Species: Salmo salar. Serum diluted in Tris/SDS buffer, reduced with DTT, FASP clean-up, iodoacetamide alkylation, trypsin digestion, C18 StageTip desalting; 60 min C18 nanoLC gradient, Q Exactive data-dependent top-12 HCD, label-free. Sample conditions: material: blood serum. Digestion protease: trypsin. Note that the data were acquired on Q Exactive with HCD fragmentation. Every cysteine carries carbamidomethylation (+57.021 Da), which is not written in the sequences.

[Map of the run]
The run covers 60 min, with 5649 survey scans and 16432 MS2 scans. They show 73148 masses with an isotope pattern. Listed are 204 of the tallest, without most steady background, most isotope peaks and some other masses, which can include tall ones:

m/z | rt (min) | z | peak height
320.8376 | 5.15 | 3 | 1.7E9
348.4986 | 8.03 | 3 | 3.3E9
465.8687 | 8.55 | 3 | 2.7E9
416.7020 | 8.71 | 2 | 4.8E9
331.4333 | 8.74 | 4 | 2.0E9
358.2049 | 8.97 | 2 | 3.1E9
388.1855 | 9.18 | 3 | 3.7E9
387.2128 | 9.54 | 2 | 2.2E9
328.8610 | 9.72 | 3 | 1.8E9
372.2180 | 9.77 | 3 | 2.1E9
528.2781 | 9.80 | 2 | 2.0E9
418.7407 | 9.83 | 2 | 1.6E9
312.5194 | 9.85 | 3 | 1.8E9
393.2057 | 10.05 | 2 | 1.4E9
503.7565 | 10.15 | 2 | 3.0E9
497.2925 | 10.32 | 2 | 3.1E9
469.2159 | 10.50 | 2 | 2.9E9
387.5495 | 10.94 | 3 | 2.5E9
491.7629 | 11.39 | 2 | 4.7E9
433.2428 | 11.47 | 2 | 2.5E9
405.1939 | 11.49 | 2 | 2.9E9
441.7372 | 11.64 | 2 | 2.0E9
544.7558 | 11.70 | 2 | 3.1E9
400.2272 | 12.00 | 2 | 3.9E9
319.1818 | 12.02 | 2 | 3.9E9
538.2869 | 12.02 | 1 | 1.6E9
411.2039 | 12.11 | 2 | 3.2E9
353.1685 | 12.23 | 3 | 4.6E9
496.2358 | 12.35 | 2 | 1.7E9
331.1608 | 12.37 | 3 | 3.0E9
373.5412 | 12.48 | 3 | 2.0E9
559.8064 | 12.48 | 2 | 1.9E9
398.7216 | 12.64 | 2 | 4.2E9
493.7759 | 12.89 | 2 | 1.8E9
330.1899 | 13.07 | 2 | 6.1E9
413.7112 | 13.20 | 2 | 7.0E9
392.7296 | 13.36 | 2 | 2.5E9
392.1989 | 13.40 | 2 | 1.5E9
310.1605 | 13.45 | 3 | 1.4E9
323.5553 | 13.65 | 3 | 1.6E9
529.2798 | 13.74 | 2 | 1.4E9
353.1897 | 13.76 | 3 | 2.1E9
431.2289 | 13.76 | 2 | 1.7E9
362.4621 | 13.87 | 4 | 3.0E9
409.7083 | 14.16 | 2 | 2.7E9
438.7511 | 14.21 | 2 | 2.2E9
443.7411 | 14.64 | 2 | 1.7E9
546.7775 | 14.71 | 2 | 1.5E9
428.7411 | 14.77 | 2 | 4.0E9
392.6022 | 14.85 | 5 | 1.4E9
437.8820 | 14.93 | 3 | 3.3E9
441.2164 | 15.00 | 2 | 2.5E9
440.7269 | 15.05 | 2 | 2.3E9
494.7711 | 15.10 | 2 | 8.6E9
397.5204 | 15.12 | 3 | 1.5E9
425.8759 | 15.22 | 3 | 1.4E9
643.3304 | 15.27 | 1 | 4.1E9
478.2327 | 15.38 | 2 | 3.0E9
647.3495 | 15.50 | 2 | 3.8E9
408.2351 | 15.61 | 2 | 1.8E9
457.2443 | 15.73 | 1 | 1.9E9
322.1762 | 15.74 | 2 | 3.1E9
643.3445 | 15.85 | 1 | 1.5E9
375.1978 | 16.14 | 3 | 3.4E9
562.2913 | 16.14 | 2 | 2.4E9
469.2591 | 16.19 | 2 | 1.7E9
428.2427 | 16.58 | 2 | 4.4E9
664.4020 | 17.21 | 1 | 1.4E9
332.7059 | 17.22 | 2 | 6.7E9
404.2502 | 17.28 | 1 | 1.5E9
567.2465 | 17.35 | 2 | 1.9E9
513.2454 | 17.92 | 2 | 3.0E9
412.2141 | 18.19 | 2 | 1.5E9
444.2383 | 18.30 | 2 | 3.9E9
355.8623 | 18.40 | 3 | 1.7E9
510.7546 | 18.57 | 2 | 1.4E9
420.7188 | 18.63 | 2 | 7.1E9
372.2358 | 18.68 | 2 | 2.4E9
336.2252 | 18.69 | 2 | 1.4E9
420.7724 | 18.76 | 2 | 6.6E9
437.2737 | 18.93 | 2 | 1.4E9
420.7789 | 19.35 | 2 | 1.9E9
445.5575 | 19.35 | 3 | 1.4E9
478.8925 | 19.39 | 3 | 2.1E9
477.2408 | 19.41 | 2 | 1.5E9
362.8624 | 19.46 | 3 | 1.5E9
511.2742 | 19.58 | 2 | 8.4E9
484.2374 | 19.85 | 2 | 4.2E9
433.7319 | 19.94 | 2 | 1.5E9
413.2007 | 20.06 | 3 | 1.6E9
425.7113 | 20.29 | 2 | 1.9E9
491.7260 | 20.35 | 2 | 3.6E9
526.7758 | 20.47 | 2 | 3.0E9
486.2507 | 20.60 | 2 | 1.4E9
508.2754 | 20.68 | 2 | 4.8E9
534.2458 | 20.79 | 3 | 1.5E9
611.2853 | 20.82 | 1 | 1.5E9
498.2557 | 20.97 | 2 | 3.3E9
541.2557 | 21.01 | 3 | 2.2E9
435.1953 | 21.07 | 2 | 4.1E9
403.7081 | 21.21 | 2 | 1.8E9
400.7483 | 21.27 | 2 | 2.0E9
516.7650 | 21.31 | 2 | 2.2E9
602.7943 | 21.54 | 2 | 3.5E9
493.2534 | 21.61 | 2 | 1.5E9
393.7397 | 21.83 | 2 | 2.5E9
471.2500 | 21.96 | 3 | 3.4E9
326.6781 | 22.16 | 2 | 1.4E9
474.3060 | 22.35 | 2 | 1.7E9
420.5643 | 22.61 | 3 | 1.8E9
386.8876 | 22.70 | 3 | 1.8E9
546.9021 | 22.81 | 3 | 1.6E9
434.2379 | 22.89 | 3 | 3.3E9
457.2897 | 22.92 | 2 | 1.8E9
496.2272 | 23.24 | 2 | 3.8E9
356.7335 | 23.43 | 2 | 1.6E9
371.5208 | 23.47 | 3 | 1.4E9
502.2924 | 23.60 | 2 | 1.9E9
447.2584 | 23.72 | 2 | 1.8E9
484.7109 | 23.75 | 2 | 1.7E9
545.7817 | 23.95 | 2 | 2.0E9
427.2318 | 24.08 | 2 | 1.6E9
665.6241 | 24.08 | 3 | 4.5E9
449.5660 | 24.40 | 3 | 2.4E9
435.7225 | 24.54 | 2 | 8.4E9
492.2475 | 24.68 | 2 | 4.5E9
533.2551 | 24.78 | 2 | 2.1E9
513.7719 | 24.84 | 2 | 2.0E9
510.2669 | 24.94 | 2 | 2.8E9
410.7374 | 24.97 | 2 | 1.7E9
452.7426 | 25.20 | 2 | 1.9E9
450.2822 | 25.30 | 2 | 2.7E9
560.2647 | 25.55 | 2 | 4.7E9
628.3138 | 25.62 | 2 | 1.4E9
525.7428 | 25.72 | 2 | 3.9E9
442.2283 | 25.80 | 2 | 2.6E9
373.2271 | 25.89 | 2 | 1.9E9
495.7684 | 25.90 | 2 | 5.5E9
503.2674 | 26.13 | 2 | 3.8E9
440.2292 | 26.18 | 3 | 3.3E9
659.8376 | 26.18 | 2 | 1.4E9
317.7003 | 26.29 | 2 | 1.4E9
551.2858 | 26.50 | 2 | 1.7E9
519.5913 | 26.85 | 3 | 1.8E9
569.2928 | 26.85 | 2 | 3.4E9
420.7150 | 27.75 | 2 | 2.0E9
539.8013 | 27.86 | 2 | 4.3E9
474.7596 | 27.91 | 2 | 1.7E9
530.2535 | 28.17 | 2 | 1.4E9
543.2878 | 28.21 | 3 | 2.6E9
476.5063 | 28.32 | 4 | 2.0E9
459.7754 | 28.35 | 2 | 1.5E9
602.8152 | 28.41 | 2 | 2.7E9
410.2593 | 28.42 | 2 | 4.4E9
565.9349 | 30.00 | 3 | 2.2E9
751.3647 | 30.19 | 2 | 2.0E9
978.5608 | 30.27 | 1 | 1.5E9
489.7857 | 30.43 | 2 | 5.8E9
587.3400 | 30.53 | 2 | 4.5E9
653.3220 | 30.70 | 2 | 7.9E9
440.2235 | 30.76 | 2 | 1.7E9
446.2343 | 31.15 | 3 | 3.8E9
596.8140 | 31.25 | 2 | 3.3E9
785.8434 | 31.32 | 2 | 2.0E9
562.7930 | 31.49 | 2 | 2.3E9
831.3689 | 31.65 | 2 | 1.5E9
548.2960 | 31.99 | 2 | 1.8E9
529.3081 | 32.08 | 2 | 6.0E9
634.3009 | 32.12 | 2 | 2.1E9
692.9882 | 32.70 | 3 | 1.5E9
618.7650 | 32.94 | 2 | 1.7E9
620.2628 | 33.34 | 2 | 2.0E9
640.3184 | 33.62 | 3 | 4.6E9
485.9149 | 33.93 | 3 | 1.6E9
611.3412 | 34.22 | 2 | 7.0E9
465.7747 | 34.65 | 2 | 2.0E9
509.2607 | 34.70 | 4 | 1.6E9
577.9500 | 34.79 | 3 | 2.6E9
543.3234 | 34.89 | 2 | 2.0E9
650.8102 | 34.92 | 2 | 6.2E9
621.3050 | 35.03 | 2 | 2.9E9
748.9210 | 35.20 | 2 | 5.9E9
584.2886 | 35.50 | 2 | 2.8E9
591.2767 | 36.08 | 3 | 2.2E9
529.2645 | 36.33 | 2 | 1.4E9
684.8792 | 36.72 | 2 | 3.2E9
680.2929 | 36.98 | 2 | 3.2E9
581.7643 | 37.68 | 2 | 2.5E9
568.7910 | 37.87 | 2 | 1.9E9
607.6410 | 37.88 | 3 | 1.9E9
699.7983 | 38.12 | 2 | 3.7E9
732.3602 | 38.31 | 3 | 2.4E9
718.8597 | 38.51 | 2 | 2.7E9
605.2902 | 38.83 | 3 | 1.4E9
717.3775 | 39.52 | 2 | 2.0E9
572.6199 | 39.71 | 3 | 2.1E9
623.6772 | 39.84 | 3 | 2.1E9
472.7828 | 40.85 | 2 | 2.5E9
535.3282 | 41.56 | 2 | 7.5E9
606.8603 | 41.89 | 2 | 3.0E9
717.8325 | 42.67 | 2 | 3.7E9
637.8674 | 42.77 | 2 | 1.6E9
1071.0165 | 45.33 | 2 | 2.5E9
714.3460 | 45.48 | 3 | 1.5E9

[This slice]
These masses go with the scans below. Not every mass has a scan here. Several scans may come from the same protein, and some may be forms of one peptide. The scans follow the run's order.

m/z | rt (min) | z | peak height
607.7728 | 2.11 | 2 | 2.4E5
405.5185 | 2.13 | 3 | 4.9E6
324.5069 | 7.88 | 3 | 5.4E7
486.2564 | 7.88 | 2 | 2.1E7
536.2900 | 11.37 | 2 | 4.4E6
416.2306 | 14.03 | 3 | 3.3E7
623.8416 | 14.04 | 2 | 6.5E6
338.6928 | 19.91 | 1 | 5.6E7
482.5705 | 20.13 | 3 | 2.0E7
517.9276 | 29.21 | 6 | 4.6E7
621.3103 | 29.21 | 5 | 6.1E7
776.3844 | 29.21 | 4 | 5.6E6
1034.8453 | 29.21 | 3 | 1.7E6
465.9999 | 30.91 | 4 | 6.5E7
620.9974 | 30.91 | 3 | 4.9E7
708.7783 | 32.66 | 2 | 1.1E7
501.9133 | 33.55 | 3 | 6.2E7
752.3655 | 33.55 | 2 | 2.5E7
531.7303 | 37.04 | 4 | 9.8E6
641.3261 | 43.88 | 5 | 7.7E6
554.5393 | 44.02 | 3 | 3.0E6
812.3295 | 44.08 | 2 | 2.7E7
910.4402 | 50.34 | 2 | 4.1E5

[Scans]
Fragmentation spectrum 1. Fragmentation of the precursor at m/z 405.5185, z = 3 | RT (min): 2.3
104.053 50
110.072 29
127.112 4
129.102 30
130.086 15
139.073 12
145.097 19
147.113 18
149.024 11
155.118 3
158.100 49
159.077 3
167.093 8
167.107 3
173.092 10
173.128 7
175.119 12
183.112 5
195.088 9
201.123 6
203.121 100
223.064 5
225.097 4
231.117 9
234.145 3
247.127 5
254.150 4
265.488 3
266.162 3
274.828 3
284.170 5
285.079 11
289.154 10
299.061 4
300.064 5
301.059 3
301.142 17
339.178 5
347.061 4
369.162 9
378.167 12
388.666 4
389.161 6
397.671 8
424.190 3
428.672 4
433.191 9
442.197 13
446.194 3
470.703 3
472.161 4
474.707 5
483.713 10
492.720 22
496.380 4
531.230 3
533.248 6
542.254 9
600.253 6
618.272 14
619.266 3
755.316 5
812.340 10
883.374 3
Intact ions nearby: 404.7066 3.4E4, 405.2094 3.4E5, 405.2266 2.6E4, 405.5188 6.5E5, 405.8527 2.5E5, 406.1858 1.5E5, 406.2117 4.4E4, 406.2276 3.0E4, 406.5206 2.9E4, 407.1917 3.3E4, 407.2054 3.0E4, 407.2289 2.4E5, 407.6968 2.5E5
Best hit: MVTAGHSCSHK (prob. 99%)
Peak assignments: [(203.12, "a2"), (104.05, "immonium M"), (129.10, "y1-H2O"), (110.07, "immonium H"), (492.72, "y9++"), (145.10, "TA-CO internal"), (147.11, "y1"), (130.09, "y1-NH3"), (618.27, "y5"), (442.20, "y8++"), (378.17, "y6++"), (483.71, "y9-H2O++"), (173.09, "TA internal"), (812.34, "y7"), (433.19, "y8-H2O++"), (195.09, "GH internal"), (231.12, "b2"), (369.16, "y6-H2O++"), (542.25, "y10++"), (397.67, "y7-H2O++"), (167.09, "GH-CO internal"), (173.13, "VT-CO internal"), (600.25, "y5-H2O"), (533.25, "y10-H2O++"), (201.12, "VT internal"), (284.17, "y2"), (755.32, "y6"), (183.11, "VT-H2O internal"), (472.16, "HSCS internal"), (225.10, "HS internal"), (883.37, "y8"), (531.23, "y4"), (266.16, "y2-H2O")]

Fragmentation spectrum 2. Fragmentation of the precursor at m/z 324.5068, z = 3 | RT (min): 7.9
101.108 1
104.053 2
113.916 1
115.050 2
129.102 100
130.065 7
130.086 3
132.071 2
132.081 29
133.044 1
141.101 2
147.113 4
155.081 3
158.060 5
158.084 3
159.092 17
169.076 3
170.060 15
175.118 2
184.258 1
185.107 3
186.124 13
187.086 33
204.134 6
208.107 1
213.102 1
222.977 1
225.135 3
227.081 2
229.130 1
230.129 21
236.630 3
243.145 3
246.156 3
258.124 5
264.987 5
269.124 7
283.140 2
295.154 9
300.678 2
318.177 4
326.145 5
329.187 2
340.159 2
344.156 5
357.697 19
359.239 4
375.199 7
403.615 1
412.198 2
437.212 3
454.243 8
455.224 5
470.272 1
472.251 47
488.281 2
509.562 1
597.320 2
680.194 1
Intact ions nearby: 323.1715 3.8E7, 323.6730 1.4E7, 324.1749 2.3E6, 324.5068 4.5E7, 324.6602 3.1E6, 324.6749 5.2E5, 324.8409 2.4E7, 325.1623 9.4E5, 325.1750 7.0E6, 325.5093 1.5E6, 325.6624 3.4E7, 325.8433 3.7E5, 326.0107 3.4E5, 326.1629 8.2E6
Best hit: AWGGKPGNGK (prob. 99%)
Peak assignments: [(129.10, "y1-H2O"), (472.25, "y5"), (230.13, "a2"), (357.70, "y8++"), (159.09, "immonium W"), (186.12, "y2-H2O"), (375.20, "y4"), (269.12, "PGN internal"), (204.13, "y2"), (455.22, "y5-NH3"), (326.15, "PGNG internal"), (258.12, "b2"), (147.11, "y1"), (318.18, "y3"), (236.63, "y5++"), (130.09, "y1-NH3"), (243.15, "GGK internal"), (300.68, "y6++"), (329.19, "y7++"), (597.32, "b6"), (101.11, "immonium K")]

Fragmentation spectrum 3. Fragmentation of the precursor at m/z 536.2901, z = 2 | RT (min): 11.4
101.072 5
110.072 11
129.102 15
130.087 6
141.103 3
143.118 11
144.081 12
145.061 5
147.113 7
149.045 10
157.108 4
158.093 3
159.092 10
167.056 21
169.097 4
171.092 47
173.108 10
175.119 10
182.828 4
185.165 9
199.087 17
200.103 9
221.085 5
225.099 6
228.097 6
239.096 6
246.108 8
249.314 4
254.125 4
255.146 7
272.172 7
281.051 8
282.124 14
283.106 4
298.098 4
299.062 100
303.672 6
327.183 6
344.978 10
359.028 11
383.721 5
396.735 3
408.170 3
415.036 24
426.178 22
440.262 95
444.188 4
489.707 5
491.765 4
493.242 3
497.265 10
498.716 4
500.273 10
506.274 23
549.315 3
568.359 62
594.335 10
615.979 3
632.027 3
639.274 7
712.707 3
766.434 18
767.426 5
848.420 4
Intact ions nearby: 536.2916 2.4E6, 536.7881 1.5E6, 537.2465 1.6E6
Best hit: unknown

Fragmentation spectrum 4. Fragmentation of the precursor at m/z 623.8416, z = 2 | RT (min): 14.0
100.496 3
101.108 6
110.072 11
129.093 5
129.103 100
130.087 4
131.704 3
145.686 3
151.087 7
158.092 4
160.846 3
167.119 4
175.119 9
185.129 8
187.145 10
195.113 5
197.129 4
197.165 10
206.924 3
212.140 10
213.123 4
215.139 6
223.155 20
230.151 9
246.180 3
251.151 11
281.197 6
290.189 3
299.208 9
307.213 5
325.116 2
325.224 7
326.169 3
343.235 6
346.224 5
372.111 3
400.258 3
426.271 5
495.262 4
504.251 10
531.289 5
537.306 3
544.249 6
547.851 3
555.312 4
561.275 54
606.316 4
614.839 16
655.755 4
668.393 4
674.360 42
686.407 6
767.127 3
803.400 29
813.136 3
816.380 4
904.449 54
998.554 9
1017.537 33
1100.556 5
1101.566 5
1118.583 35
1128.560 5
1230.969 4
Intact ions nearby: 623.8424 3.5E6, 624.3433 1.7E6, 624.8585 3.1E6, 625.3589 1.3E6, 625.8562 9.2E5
Best hit: KTITELGGGGGTR (prob. 99%)
Peak assignments: [(561.28, "y7"), (904.45, "y10"), (674.36, "y8"), (1118.58, "y12"), (1017.54, "y11"), (803.40, "y9"), (614.84, "precursor-H2O++"), (212.14, "b2-H2O"), (504.25, "y6"), (187.15, "TI-CO internal"), (230.15, "b2"), (175.12, "y1"), (325.22, "b3-H2O"), (215.14, "TI internal"), (101.11, "a1"), (343.24, "b3"), (686.41, "b6"), (544.25, "y7-NH3"), (1101.57, "y12-NH3"), (426.27, "b4-H2O"), (555.31, "b5-H2O"), (158.09, "y1-NH3"), (213.12, "b2-NH3"), (668.39, "b6-H2O"), (197.13, "TI-H2O internal")]

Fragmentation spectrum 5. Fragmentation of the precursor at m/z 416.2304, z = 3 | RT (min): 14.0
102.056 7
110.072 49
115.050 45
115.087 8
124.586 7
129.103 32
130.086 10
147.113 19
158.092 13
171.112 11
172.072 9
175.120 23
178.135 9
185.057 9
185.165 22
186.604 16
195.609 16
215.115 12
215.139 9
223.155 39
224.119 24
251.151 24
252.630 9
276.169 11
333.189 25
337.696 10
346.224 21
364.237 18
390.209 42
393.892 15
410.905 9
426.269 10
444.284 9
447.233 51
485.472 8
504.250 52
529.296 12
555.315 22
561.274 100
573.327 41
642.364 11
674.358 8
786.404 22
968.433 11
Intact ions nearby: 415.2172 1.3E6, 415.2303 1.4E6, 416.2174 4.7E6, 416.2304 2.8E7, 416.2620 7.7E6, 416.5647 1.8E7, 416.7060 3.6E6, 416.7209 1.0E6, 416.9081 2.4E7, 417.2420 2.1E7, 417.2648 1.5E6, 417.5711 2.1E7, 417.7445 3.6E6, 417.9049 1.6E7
The same neutral mass as scan 4, at another charge and at about the same time. Shared peaks include that scan's y1, y6, y7 and y8.
Best hit: KTITELGGGGGTR (prob. 99%)
Peak assignments: [(561.27, "y7"), (504.25, "y6"), (447.23, "y5"), (115.05, "GG internal"), (390.21, "y4"), (573.33, "b5"), (333.19, "y3"), (224.12, "y5++"), (175.12, "y1"), (555.32, "b5-H2O"), (186.60, "y4-H2O++"), (195.61, "y4++"), (158.09, "y1-NH3"), (215.12, "y5-H2O++"), (276.17, "y2"), (171.11, "LG internal"), (426.27, "b4-H2O"), (172.07, "GGG internal"), (215.14, "TI internal"), (252.63, "y6++"), (444.28, "b4"), (674.36, "y8"), (102.06, "immonium E")]

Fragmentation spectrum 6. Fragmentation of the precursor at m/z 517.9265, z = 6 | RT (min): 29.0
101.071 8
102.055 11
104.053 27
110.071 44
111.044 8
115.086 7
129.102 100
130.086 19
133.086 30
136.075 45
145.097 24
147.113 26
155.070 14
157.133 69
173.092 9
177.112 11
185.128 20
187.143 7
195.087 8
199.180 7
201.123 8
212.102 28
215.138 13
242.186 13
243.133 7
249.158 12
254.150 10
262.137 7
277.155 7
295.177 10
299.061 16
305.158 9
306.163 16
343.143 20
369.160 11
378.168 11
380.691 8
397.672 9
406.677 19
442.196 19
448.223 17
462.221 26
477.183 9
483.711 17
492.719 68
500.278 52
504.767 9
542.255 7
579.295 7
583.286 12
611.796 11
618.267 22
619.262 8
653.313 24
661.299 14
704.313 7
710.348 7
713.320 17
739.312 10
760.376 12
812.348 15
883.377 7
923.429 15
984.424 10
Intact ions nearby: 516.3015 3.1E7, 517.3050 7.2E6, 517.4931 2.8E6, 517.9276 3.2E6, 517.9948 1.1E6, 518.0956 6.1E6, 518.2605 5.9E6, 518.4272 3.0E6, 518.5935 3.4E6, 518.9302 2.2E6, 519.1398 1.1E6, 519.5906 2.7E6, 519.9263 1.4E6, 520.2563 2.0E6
Against scan 1, this peptide measures about 1887.98 Da heavier. Recurring here: scan 1's y1, y5, y6++, y7, y8, y8++, y9++ and y10++.
Best hit: ALSDHHVYLEGTLLKPNMVTAGHSCSHK (prob. 99%)
Peak assignments: [(129.10, "y1-H2O"), (157.13, "a2"), (492.72, "y9++"), (136.08, "immonium Y"), (110.07, "immonium H"), (212.10, "PN internal"), (104.05, "immonium M"), (147.11, "y1"), (462.22, "b8++"), (145.10, "TA-CO internal"), (653.31, "b12-H2O++"), (618.27, "y5"), (185.13, "b2"), (343.14, "PNM internal"), (406.68, "y7++"), (442.20, "y8++"), (130.09, "y1-NH3"), (713.32, "y13++"), (483.71, "y9-H2O++"), (923.43, "b8"), (812.35, "y7"), (661.30, "b6"), (215.14, "TL internal"), (242.19, "LK internal"), (583.29, "b10++"), (249.16, "YL-CO internal"), (760.38, "b7"), (378.17, "y6++"), (102.06, "immonium E"), (369.16, "y6-H2O++"), (611.80, "b11++"), (254.15, "b3-H2O"), (984.42, "y9"), (173.09, "TA internal"), (477.18, "SDHH internal"), (397.67, "y7-H2O++"), (380.69, "b7++"), (201.12, "LS internal"), (195.09, "GH internal"), (883.38, "y8"), (704.31, "y13-H2O++"), (277.16, "YL internal"), (187.14, "TL-CO internal"), (542.26, "y10++"), (243.13, "LE internal")]

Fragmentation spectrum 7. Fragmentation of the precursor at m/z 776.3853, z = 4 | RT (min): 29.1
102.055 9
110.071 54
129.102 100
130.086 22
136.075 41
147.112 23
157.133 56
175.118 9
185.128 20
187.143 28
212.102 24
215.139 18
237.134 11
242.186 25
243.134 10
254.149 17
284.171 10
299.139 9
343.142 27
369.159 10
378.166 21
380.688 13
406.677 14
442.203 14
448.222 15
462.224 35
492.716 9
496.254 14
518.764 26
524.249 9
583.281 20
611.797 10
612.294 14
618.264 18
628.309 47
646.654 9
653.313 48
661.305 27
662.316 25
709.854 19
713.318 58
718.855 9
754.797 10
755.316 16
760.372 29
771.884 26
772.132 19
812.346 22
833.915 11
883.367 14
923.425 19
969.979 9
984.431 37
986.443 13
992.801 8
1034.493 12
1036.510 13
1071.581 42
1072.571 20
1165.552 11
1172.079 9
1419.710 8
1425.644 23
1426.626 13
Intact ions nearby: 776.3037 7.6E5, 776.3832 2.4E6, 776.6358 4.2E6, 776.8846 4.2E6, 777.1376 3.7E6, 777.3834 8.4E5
The same neutral mass as scan 6, at another charge and at about the same time. Recurring here: scan 6's y6++, y7, y7++, y8, y8++, y9, y9++ and y13++.
Best hit: ALSDHHVYLEGTLLKPNMVTAGHSCSHK (prob. 99%)
Peak assignments: [(129.10, "y1-H2O"), (713.32, "y13++"), (157.13, "a2"), (110.07, "immonium H"), (653.31, "b12-H2O++"), (136.08, "immonium Y"), (984.43, "y9"), (462.22, "b8++"), (760.37, "b7"), (187.14, "TL-CO internal"), (343.14, "PNM internal"), (661.31, "b6"), (518.76, "b9++"), (771.88, "precursor-H2O++++"), (662.32, "b12++"), (242.19, "LK internal"), (212.10, "PN internal"), (1425.64, "y13"), (147.11, "y1"), (130.09, "y1-NH3"), (812.35, "y7"), (378.17, "y6++"), (185.13, "b2"), (583.28, "b10++"), (772.13, "precursor-NH3++++"), (923.43, "b8"), (709.85, "b13-H2O++"), (618.26, "y5"), (215.14, "TL internal"), (254.15, "b3-H2O"), (755.32, "y6"), (612.29, "b11++ isotope"), (406.68, "y7++"), (442.20, "y8++"), (496.25, "a5"), (883.37, "y8"), (380.69, "b7++"), (1036.51, "b9"), (1165.55, "b10"), (833.92, "y15++"), (237.13, "HV internal"), (369.16, "y6-H2O++"), (284.17, "y2"), (243.13, "LE internal"), (611.80, "b11++"), (1172.08, "y21++"), (492.72, "y9++"), (524.25, "b5"), (718.86, "b13++"), (646.65, "y18+++"), (102.06, "immonium E")]

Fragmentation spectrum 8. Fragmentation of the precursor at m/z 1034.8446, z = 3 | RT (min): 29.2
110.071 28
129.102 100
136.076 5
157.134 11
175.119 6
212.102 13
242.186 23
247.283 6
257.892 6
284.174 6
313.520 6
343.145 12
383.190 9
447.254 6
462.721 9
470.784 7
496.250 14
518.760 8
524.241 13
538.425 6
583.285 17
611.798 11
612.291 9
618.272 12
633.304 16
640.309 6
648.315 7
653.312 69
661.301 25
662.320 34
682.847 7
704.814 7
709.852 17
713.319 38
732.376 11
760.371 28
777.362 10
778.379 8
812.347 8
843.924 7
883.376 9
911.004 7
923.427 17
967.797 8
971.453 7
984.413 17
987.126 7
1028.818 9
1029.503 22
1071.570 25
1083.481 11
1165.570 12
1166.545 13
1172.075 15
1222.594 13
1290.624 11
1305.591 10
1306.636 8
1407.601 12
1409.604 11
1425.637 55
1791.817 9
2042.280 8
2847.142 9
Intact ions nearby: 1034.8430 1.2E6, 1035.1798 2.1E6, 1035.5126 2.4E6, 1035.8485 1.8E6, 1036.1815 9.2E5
The same neutral mass as scan 7, at another charge and at about the same time. The peaks in common include that scan's y2, y5, y7, y8, y9, y13, y13++ and y21++.
Best hit: ALSDHHVYLEGTLLKPNMVTAGHSCSHK (prob. 99%)
Peak assignments: [(129.10, "y1-H2O"), (653.31, "b12-H2O++"), (1425.64, "y13"), (713.32, "y13++"), (662.32, "b12++"), (760.37, "b7"), (110.07, "immonium H"), (661.30, "b6"), (242.19, "LK internal"), (984.41, "y9"), (923.43, "b8"), (709.85, "b13-H2O++"), (583.29, "b10++"), (633.30, "a6"), (1172.08, "y21++"), (496.25, "a5"), (524.24, "b5"), (1222.59, "b11"), (212.10, "PN internal"), (343.15, "PNM internal"), (1165.57, "b10"), (618.27, "y5"), (1407.60, "y13-H2O"), (611.80, "b11++"), (157.13, "a2"), (732.38, "a7"), (1083.48, "y10"), (777.36, "y14++"), (883.38, "y8"), (812.35, "y7"), (518.76, "b9++"), (704.81, "y13-NH3++"), (284.17, "y2"), (136.08, "immonium Y")]

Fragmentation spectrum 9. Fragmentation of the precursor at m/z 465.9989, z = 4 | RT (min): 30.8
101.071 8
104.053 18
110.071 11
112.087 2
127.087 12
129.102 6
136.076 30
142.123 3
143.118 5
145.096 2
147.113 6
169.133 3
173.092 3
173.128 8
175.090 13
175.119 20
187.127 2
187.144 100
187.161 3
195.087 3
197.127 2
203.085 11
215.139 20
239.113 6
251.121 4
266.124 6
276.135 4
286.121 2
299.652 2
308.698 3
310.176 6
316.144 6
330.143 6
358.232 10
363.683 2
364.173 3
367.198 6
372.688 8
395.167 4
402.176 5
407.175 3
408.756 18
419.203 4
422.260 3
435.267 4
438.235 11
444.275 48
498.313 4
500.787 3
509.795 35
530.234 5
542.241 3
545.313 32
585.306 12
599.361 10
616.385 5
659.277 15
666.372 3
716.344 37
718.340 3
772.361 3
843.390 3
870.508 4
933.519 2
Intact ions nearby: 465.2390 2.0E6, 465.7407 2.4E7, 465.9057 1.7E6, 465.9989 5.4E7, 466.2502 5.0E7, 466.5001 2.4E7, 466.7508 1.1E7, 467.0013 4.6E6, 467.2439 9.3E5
Best hit: YTHQEIAMATVTALRR (prob. 99%)
Peak assignments: [(444.28, "y8++"), (509.80, "y9++"), (545.31, "y10++"), (136.08, "immonium Y"), (175.12, "y1"), (408.76, "y7++"), (104.05, "immonium M"), (659.28, "b5"), (175.09, "AM-CO internal"), (110.07, "immonium H"), (203.09, "AM internal"), (358.23, "y6++"), (599.36, "y5-NH3"), (101.07, "immonium Q"), (266.12, "HQ internal"), (330.14, "b5++"), (239.11, "TH internal"), (616.39, "y5"), (402.18, "b3"), (530.23, "b4"), (435.27, "y8-H2O++"), (395.17, "HQE internal"), (498.31, "y4-NH3"), (870.51, "y8-NH3"), (173.09, "AT internal"), (772.36, "b6"), (500.79, "y9-H2O++"), (308.70, "y5++"), (666.37, "y12++"), (145.10, "AT-CO internal"), (112.09, "immonium R-NH3")]
Apparently also in the isolation window: TLMFAGYK, charge 2, m/z 465.74; its peaks: y1 147.11, b2 215.14, y2 310.18, y3 367.20, y4 438.24, y5 585.31, y6 716.34

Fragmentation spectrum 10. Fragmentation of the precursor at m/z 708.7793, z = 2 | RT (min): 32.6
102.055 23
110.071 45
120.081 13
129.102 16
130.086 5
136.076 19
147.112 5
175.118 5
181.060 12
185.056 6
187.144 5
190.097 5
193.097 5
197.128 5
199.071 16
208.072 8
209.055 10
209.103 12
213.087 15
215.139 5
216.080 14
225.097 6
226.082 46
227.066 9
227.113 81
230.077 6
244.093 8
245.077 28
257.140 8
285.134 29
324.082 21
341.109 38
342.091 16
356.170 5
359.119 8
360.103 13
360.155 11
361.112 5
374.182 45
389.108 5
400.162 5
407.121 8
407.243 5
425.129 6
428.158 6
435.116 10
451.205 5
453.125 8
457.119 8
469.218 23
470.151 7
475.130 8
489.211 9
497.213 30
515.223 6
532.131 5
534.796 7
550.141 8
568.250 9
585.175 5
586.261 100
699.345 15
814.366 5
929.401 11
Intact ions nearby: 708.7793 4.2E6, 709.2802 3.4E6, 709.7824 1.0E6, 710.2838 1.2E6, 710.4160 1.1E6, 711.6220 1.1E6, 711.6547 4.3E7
Best hit: ENDEDDIPDFHA (prob. 99%)
Peak assignments: [(586.26, "y5"), (227.11, "y2"), (226.08, "b2-H2O"), (374.18, "y3"), (110.07, "immonium H"), (341.11, "b3-H2O"), (497.21, "PDFH internal"), (285.13, "FH internal"), (245.08, "DE internal"), (102.06, "a1"), (342.09, "b3-NH3"), (699.35, "y6"), (213.09, "PD internal"), (360.10, "DED internal"), (120.08, "immonium F"), (209.10, "y2-H2O"), (929.40, "y8"), (360.16, "PDF internal"), (568.25, "y5-H2O"), (227.07, "b2-NH3"), (489.21, "y4"), (475.13, "DEDD internal"), (257.14, "FH-CO internal"), (244.09, "b2"), (359.12, "b3"), (470.15, "b4-H2O"), (230.08, "ND internal"), (356.17, "y3-H2O"), (814.37, "y7"), (400.16, "DFH internal"), (585.18, "b5-H2O")]

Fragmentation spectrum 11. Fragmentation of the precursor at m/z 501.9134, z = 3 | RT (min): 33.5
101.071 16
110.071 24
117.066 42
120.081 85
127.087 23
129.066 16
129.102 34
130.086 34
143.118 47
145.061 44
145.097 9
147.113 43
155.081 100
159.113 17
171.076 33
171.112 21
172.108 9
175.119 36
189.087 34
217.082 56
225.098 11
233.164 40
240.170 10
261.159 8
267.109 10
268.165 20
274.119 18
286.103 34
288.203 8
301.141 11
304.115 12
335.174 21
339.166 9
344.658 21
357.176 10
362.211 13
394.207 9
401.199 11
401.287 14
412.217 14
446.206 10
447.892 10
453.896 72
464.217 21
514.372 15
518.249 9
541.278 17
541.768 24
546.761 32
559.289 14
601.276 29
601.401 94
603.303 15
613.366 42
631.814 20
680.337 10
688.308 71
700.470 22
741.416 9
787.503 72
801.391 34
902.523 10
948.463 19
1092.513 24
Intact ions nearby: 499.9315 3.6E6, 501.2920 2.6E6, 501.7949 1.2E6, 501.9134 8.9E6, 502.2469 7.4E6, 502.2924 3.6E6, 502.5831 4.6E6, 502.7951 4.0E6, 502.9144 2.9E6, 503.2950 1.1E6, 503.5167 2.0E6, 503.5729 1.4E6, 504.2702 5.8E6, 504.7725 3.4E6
Best hit: GSPGLGSFLSHEGMK (prob. 99%)
Peak assignments: [(120.08, "immonium F"), (453.90, "y13+++"), (688.31, "y6"), (145.06, "b2"), (147.11, "y1"), (117.07, "a2"), (801.39, "y7"), (129.10, "y1-H2O"), (130.09, "y1-NH3"), (546.76, "y10++"), (601.28, "y5"), (110.07, "immonium H"), (1092.51, "y10"), (464.22, "y4"), (335.17, "y3"), (344.66, "y6++"), (268.17, "PGL internal"), (631.81, "y12++"), (948.46, "y8"), (603.30, "y11++"), (559.29, "PGLGSF internal"), (412.22, "b5"), (301.14, "y5++"), (401.20, "y7++"), (680.34, "y13++"), (446.21, "y4-H2O"), (518.25, "y9++"), (394.21, "b5-H2O")]
Apparently also in the isolation window: TDSVSLILR, charge 2, m/z 502.29; its peaks: y1 175.12, b2 217.08, y2 288.20, b3 304.12, y3 401.29, y4 514.37, y5 601.40, y6 700.47, y7 787.50

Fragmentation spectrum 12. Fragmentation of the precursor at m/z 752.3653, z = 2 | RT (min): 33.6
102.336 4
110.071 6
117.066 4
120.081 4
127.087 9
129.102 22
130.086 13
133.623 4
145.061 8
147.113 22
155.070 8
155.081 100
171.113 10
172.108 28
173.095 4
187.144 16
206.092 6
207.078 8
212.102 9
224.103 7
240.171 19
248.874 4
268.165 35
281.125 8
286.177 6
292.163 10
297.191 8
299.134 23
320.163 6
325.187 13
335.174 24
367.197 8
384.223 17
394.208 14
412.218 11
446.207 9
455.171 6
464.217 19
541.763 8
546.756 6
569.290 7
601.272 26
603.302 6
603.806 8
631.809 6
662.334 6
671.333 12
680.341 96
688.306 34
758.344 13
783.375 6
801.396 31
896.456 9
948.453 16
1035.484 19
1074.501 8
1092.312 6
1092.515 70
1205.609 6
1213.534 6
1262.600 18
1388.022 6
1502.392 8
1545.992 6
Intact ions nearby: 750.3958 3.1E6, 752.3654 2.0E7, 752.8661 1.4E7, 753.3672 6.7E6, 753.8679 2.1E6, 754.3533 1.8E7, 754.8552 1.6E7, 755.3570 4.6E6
The same neutral mass as scan 11, at another charge and at about the same time. Shared peaks include scan 11's y6, y7, y8, y10, y10++, y11++, y12++ and y13++.
Best hit: GSPGLGSFLSHEGMK (prob. 99%)
Peak assignments: [(155.08, "PG internal"), (680.34, "y13++"), (1092.52, "y10"), (268.17, "PGL internal"), (688.31, "y6"), (801.40, "y7"), (601.27, "y5"), (335.17, "y3"), (299.13, "b4"), (147.11, "y1"), (129.10, "y1-H2O"), (1035.48, "y9"), (464.22, "y4"), (1262.60, "y12"), (384.22, "a5"), (948.45, "y8"), (394.21, "b5-H2O"), (325.19, "PGLG internal"), (130.09, "y1-NH3"), (671.33, "y13-H2O++"), (412.22, "b5"), (171.11, "GL internal"), (127.09, "PG-CO internal"), (446.21, "y4-H2O"), (145.06, "b2"), (281.13, "b4-H2O"), (1074.50, "y10-H2O"), (603.81, "y11++ isotope"), (224.10, "b3-H2O"), (783.38, "y7-H2O"), (1205.61, "y11"), (631.81, "y12++"), (546.76, "y10++"), (110.07, "immonium H"), (455.17, "HEGM internal"), (603.30, "y11++"), (120.08, "immonium F"), (117.07, "a2")]

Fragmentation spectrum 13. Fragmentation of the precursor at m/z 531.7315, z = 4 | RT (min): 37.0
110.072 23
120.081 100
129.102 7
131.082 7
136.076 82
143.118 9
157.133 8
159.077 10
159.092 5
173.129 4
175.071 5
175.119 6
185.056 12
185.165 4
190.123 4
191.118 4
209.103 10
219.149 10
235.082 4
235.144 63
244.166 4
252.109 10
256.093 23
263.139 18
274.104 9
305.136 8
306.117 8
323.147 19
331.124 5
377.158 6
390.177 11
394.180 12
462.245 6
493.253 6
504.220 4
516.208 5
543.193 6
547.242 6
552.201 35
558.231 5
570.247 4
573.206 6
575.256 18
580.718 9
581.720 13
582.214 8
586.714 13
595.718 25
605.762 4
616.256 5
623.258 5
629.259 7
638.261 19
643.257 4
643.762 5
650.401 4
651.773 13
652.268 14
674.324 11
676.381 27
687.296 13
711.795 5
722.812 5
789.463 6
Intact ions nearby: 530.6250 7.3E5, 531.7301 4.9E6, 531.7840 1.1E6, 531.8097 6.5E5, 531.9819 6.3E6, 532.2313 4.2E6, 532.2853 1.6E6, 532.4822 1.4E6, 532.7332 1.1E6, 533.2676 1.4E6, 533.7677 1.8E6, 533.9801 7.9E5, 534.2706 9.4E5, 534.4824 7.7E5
Best hit: YVASGDSAAAGDSLFVANHAY and a potassium ion in place of a proton (+37.956 Da), position not fixed by the fragments (prob. 40%)
Peak assignments: [(120.08, "immonium F"), (136.08, "immonium Y"), (235.14, "a2"), (110.07, "immonium H"), (256.09, "DSA-H2O internal"), (323.15, "ANH internal"), (575.26, "y5"), (263.14, "b2"), (687.30, "y13++"), (651.77, "y12++"), (394.18, "ANHA internal"), (390.18, "y3"), (674.32, "y6"), (159.08, "AS internal"), (209.10, "HA internal"), (252.11, "NH internal"), (274.10, "DSA internal"), (131.08, "AS-CO internal"), (616.26, "y11++"), (643.76, "y12-NH3++ isotope"), (558.23, "y5-NH3"), (722.81, "y14++"), (331.12, "ASGD internal"), (643.26, "y12-NH3++"), (504.22, "y4")]

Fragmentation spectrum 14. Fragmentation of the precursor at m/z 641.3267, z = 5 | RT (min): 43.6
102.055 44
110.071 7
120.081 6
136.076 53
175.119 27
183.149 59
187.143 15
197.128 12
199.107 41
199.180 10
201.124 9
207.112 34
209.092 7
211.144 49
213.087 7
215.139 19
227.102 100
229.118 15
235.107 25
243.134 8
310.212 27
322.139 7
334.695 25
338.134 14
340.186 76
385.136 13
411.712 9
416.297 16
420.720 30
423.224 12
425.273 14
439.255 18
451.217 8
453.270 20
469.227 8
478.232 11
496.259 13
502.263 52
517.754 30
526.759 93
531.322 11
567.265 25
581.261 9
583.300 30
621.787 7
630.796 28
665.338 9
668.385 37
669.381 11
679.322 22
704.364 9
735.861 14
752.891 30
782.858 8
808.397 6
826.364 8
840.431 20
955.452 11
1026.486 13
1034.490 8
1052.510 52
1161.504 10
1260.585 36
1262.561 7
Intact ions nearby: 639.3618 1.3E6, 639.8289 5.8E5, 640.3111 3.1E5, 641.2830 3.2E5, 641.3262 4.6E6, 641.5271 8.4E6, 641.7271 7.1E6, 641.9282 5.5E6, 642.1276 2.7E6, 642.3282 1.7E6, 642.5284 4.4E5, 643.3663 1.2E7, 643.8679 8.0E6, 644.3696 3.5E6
Best hit: YASICQMHGIVPIVEPEILPDGDHDLKR (prob. 99%)
Peak assignments: [(227.10, "EP internal"), (526.76, "y9++"), (340.19, "PEI internal"), (183.15, "PI-CO internal"), (136.08, "immonium Y"), (1052.51, "y9"), (502.26, "y13+++"), (211.14, "PI internal"), (102.06, "immonium E"), (199.11, "EP-CO internal"), (668.39, "y5"), (1260.59, "b11"), (207.11, "a2"), (420.72, "y7++"), (752.89, "y13++"), (583.30, "y10++"), (517.75, "y9-H2O++"), (630.80, "b11++"), (175.12, "y1"), (310.21, "IVP internal"), (235.11, "b2"), (334.70, "y5++"), (679.32, "b12++"), (453.27, "PEIL internal"), (840.43, "y7"), (215.14, "EI-CO internal"), (439.26, "PIVE internal"), (416.30, "y3"), (229.12, "VE internal"), (735.86, "b13++"), (385.14, "PDGD internal"), (197.13, "VP internal"), (531.32, "y4"), (478.23, "y8++"), (955.45, "y8"), (201.12, "SI internal"), (704.36, "y12++"), (581.26, "b10++"), (411.71, "y7-H2O++"), (243.13, "EI internal"), (469.23, "y8-H2O++"), (322.14, "b3"), (621.79, "b11-H2O++"), (110.07, "immonium H"), (209.09, "EP-H2O internal"), (213.09, "PD internal")]

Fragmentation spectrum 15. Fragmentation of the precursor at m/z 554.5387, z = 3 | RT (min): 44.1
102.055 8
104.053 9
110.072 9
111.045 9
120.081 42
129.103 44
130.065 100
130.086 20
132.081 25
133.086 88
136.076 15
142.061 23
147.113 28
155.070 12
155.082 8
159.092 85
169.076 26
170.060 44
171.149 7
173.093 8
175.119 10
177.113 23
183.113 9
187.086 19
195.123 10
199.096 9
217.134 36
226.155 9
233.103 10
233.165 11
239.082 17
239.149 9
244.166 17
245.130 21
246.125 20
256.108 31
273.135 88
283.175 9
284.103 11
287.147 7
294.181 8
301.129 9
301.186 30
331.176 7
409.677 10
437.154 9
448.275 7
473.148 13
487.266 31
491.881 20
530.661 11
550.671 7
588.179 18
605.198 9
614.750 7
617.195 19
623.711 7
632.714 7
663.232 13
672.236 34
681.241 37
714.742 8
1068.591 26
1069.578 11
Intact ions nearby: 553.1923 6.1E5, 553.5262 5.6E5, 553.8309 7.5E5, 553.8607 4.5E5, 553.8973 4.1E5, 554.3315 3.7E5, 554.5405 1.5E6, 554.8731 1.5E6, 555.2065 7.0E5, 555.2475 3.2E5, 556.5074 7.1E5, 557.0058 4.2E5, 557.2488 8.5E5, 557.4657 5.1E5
Best hit: NWPFCSDDDWGPK and a calcium ion in place of two protons (+37.947 Da), position not fixed by the fragments (prob. 90%)
Peak assignments: [(273.14, "a2"), (159.09, "immonium W"), (129.10, "y1-H2O"), (120.08, "immonium F"), (681.24, "y11++"), (672.24, "y11-H2O++"), (487.27, "y4"), (301.19, "y3"), (147.11, "y1"), (130.09, "y1-NH3"), (244.17, "y2"), (284.10, "b2-NH3"), (301.13, "b2"), (283.18, "y3-H2O"), (226.16, "y2-H2O"), (623.71, "y10-H2O++"), (550.67, "y9-NH3++"), (632.71, "y10++")]

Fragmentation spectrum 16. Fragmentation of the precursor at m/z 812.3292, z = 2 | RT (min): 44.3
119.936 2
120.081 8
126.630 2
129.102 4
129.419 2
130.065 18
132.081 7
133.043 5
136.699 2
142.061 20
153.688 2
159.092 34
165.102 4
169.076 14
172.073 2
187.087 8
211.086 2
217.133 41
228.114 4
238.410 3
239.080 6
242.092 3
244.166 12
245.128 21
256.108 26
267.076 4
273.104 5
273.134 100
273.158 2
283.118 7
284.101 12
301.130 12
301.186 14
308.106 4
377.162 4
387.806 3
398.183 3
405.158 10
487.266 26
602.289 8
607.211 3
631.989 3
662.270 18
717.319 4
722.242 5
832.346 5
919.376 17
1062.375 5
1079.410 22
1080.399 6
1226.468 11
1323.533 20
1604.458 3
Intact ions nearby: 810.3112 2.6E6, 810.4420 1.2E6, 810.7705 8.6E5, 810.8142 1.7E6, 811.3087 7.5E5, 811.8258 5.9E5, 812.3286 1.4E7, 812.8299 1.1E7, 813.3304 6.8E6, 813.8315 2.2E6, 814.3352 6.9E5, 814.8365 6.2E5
Against scan 15, the neutral mass is about 37.95 Da lighter. Shared peaks include that scan's b2, y2, y3 and y4. Moved by the same mass, divided by the ion's charge: that scan's y11++ to 662.27.
Best hit: NWPFCSDDDWGPK (prob. 99%)
Peak assignments: [(273.13, "a2"), (217.13, "PF-CO internal"), (159.09, "immonium W"), (487.27, "y4"), (1079.41, "y9"), (245.13, "PF internal"), (1323.53, "y11"), (662.27, "y11++"), (919.38, "y8"), (301.19, "y3"), (244.17, "y2"), (301.13, "b2"), (284.10, "b2-NH3"), (1226.47, "y10"), (405.16, "PFC internal"), (120.08, "immonium F"), (602.29, "y5"), (283.12, "b2-H2O"), (1062.38, "y9-NH3"), (722.24, "PFCSDD internal"), (832.35, "y7"), (133.04, "immonium C(cam)"), (129.10, "y1-H2O"), (308.11, "FC internal"), (717.32, "y6"), (398.18, "b3")]

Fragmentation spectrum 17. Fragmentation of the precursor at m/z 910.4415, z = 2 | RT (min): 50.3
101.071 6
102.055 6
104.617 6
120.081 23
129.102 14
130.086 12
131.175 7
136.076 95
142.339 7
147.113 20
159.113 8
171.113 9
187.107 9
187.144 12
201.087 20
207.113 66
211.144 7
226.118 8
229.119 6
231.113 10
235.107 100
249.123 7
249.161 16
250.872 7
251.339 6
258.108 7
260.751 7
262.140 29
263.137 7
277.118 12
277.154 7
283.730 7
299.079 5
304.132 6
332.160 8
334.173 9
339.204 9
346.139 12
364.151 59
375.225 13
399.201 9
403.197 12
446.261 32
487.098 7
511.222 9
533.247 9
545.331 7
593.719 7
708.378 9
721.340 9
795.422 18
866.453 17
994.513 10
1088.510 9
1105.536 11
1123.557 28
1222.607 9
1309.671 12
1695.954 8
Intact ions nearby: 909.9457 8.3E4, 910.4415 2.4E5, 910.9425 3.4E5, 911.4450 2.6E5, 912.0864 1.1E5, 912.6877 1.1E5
Best hit: YAEFSVEQASYVALDK (prob. 99%)
Peak assignments: [(235.11, "b2"), (136.08, "immonium Y"), (207.11, "a2"), (364.15, "b3"), (446.26, "y4"), (262.14, "y2"), (1123.56, "y10"), (120.08, "immonium F"), (201.09, "AE internal"), (147.11, "y1"), (795.42, "y7"), (866.45, "y8"), (129.10, "y1-H2O"), (375.23, "y3"), (1309.67, "y12"), (277.12, "EF internal"), (346.14, "b3-H2O"), (130.09, "y1-NH3"), (1105.54, "y10-H2O"), (994.51, "y9"), (511.22, "b4"), (171.11, "VA internal"), (187.11, "SV internal"), (159.11, "SV-CO internal"), (263.14, "YV internal"), (545.33, "y5"), (258.11, "EQ internal"), (249.12, "EF-CO internal"), (102.06, "immonium E"), (229.12, "VE internal"), (101.07, "immonium Q")]

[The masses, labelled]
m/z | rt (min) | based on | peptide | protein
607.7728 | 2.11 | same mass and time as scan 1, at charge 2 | MVTAGHSCSHK | Fructose-bisphosphate aldolase A (B5DGM7)
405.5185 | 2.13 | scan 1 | MVTAGHSCSHK | Fructose-bisphosphate aldolase A (B5DGM7)
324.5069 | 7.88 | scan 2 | AWGGKPGNGK | Fructose-bisphosphate aldolase A (B5DGM7)
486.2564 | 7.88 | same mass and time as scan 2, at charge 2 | AWGGKPGNGK | Fructose-bisphosphate aldolase A (B5DGM7)
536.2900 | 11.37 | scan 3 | no label | -
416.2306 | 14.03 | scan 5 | KTITELGGGGGTR | fga
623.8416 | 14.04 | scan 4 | KTITELGGGGGTR | fga
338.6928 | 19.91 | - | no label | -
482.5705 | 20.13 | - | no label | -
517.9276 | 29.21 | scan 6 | ALSDHHVYLEGTLLKPNMVTAGHSCSHK | Fructose-bisphosphate aldolase A (B5DGM7)
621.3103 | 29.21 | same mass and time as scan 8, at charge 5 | ALSDHHVYLEGTLLKPNMVTAGHSCSHK | Fructose-bisphosphate aldolase A (B5DGM7)
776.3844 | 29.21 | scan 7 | ALSDHHVYLEGTLLKPNMVTAGHSCSHK | Fructose-bisphosphate aldolase A (B5DGM7)
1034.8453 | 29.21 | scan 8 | ALSDHHVYLEGTLLKPNMVTAGHSCSHK | Fructose-bisphosphate aldolase A (B5DGM7)
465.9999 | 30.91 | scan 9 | YTHQEIAMATVTALRR | Fructose-bisphosphate aldolase A (B5DGM7)
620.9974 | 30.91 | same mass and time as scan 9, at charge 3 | YTHQEIAMATVTALRR | Fructose-bisphosphate aldolase A (B5DGM7)
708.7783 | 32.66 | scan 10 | ENDEDDIPDFHA | fga
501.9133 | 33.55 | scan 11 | GSPGLGSFLSHEGMK | fga
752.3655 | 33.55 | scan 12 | GSPGLGSFLSHEGMK | fga
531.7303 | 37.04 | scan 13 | YVASGDSAAAGDSLFVANHAY with a potassium ion in place of a proton (+37.956 Da); the site is not settled (only a guess) | Fructose-bisphosphate aldolase A (B5DGM7), if the peptide is right
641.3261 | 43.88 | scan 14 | YASICQMHGIVPIVEPEILPDGDHDLKR | Fructose-bisphosphate aldolase A (B5DGM7)
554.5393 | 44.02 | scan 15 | NWPFCSDDDWGPK with a calcium ion in place of two protons (+37.947 Da); the site is not settled | fga
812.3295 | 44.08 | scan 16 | NWPFCSDDDWGPK | fga
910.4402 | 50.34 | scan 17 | YAEFSVEQASYVALDK | fga

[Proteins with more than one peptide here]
- Scans 1, 2, 6, 7, 8, 9 and 14: 5 peptides of Fructose-bisphosphate aldolase A (B5DGM7). These scans cover residues 174-201, 216-259 and 313-322 of its 363 residues. Scan 13 may belong here too.
- Scans 4, 5, 10, 11, 12, 15, 16 and 17: 5 peptides of Fibrinogen alpha chain isoform X1 (fga, A0A1S3SBW9). These scans cover residues 48-60, 184-199, 304-316, 462-473 and 644-658 of its 740 residues.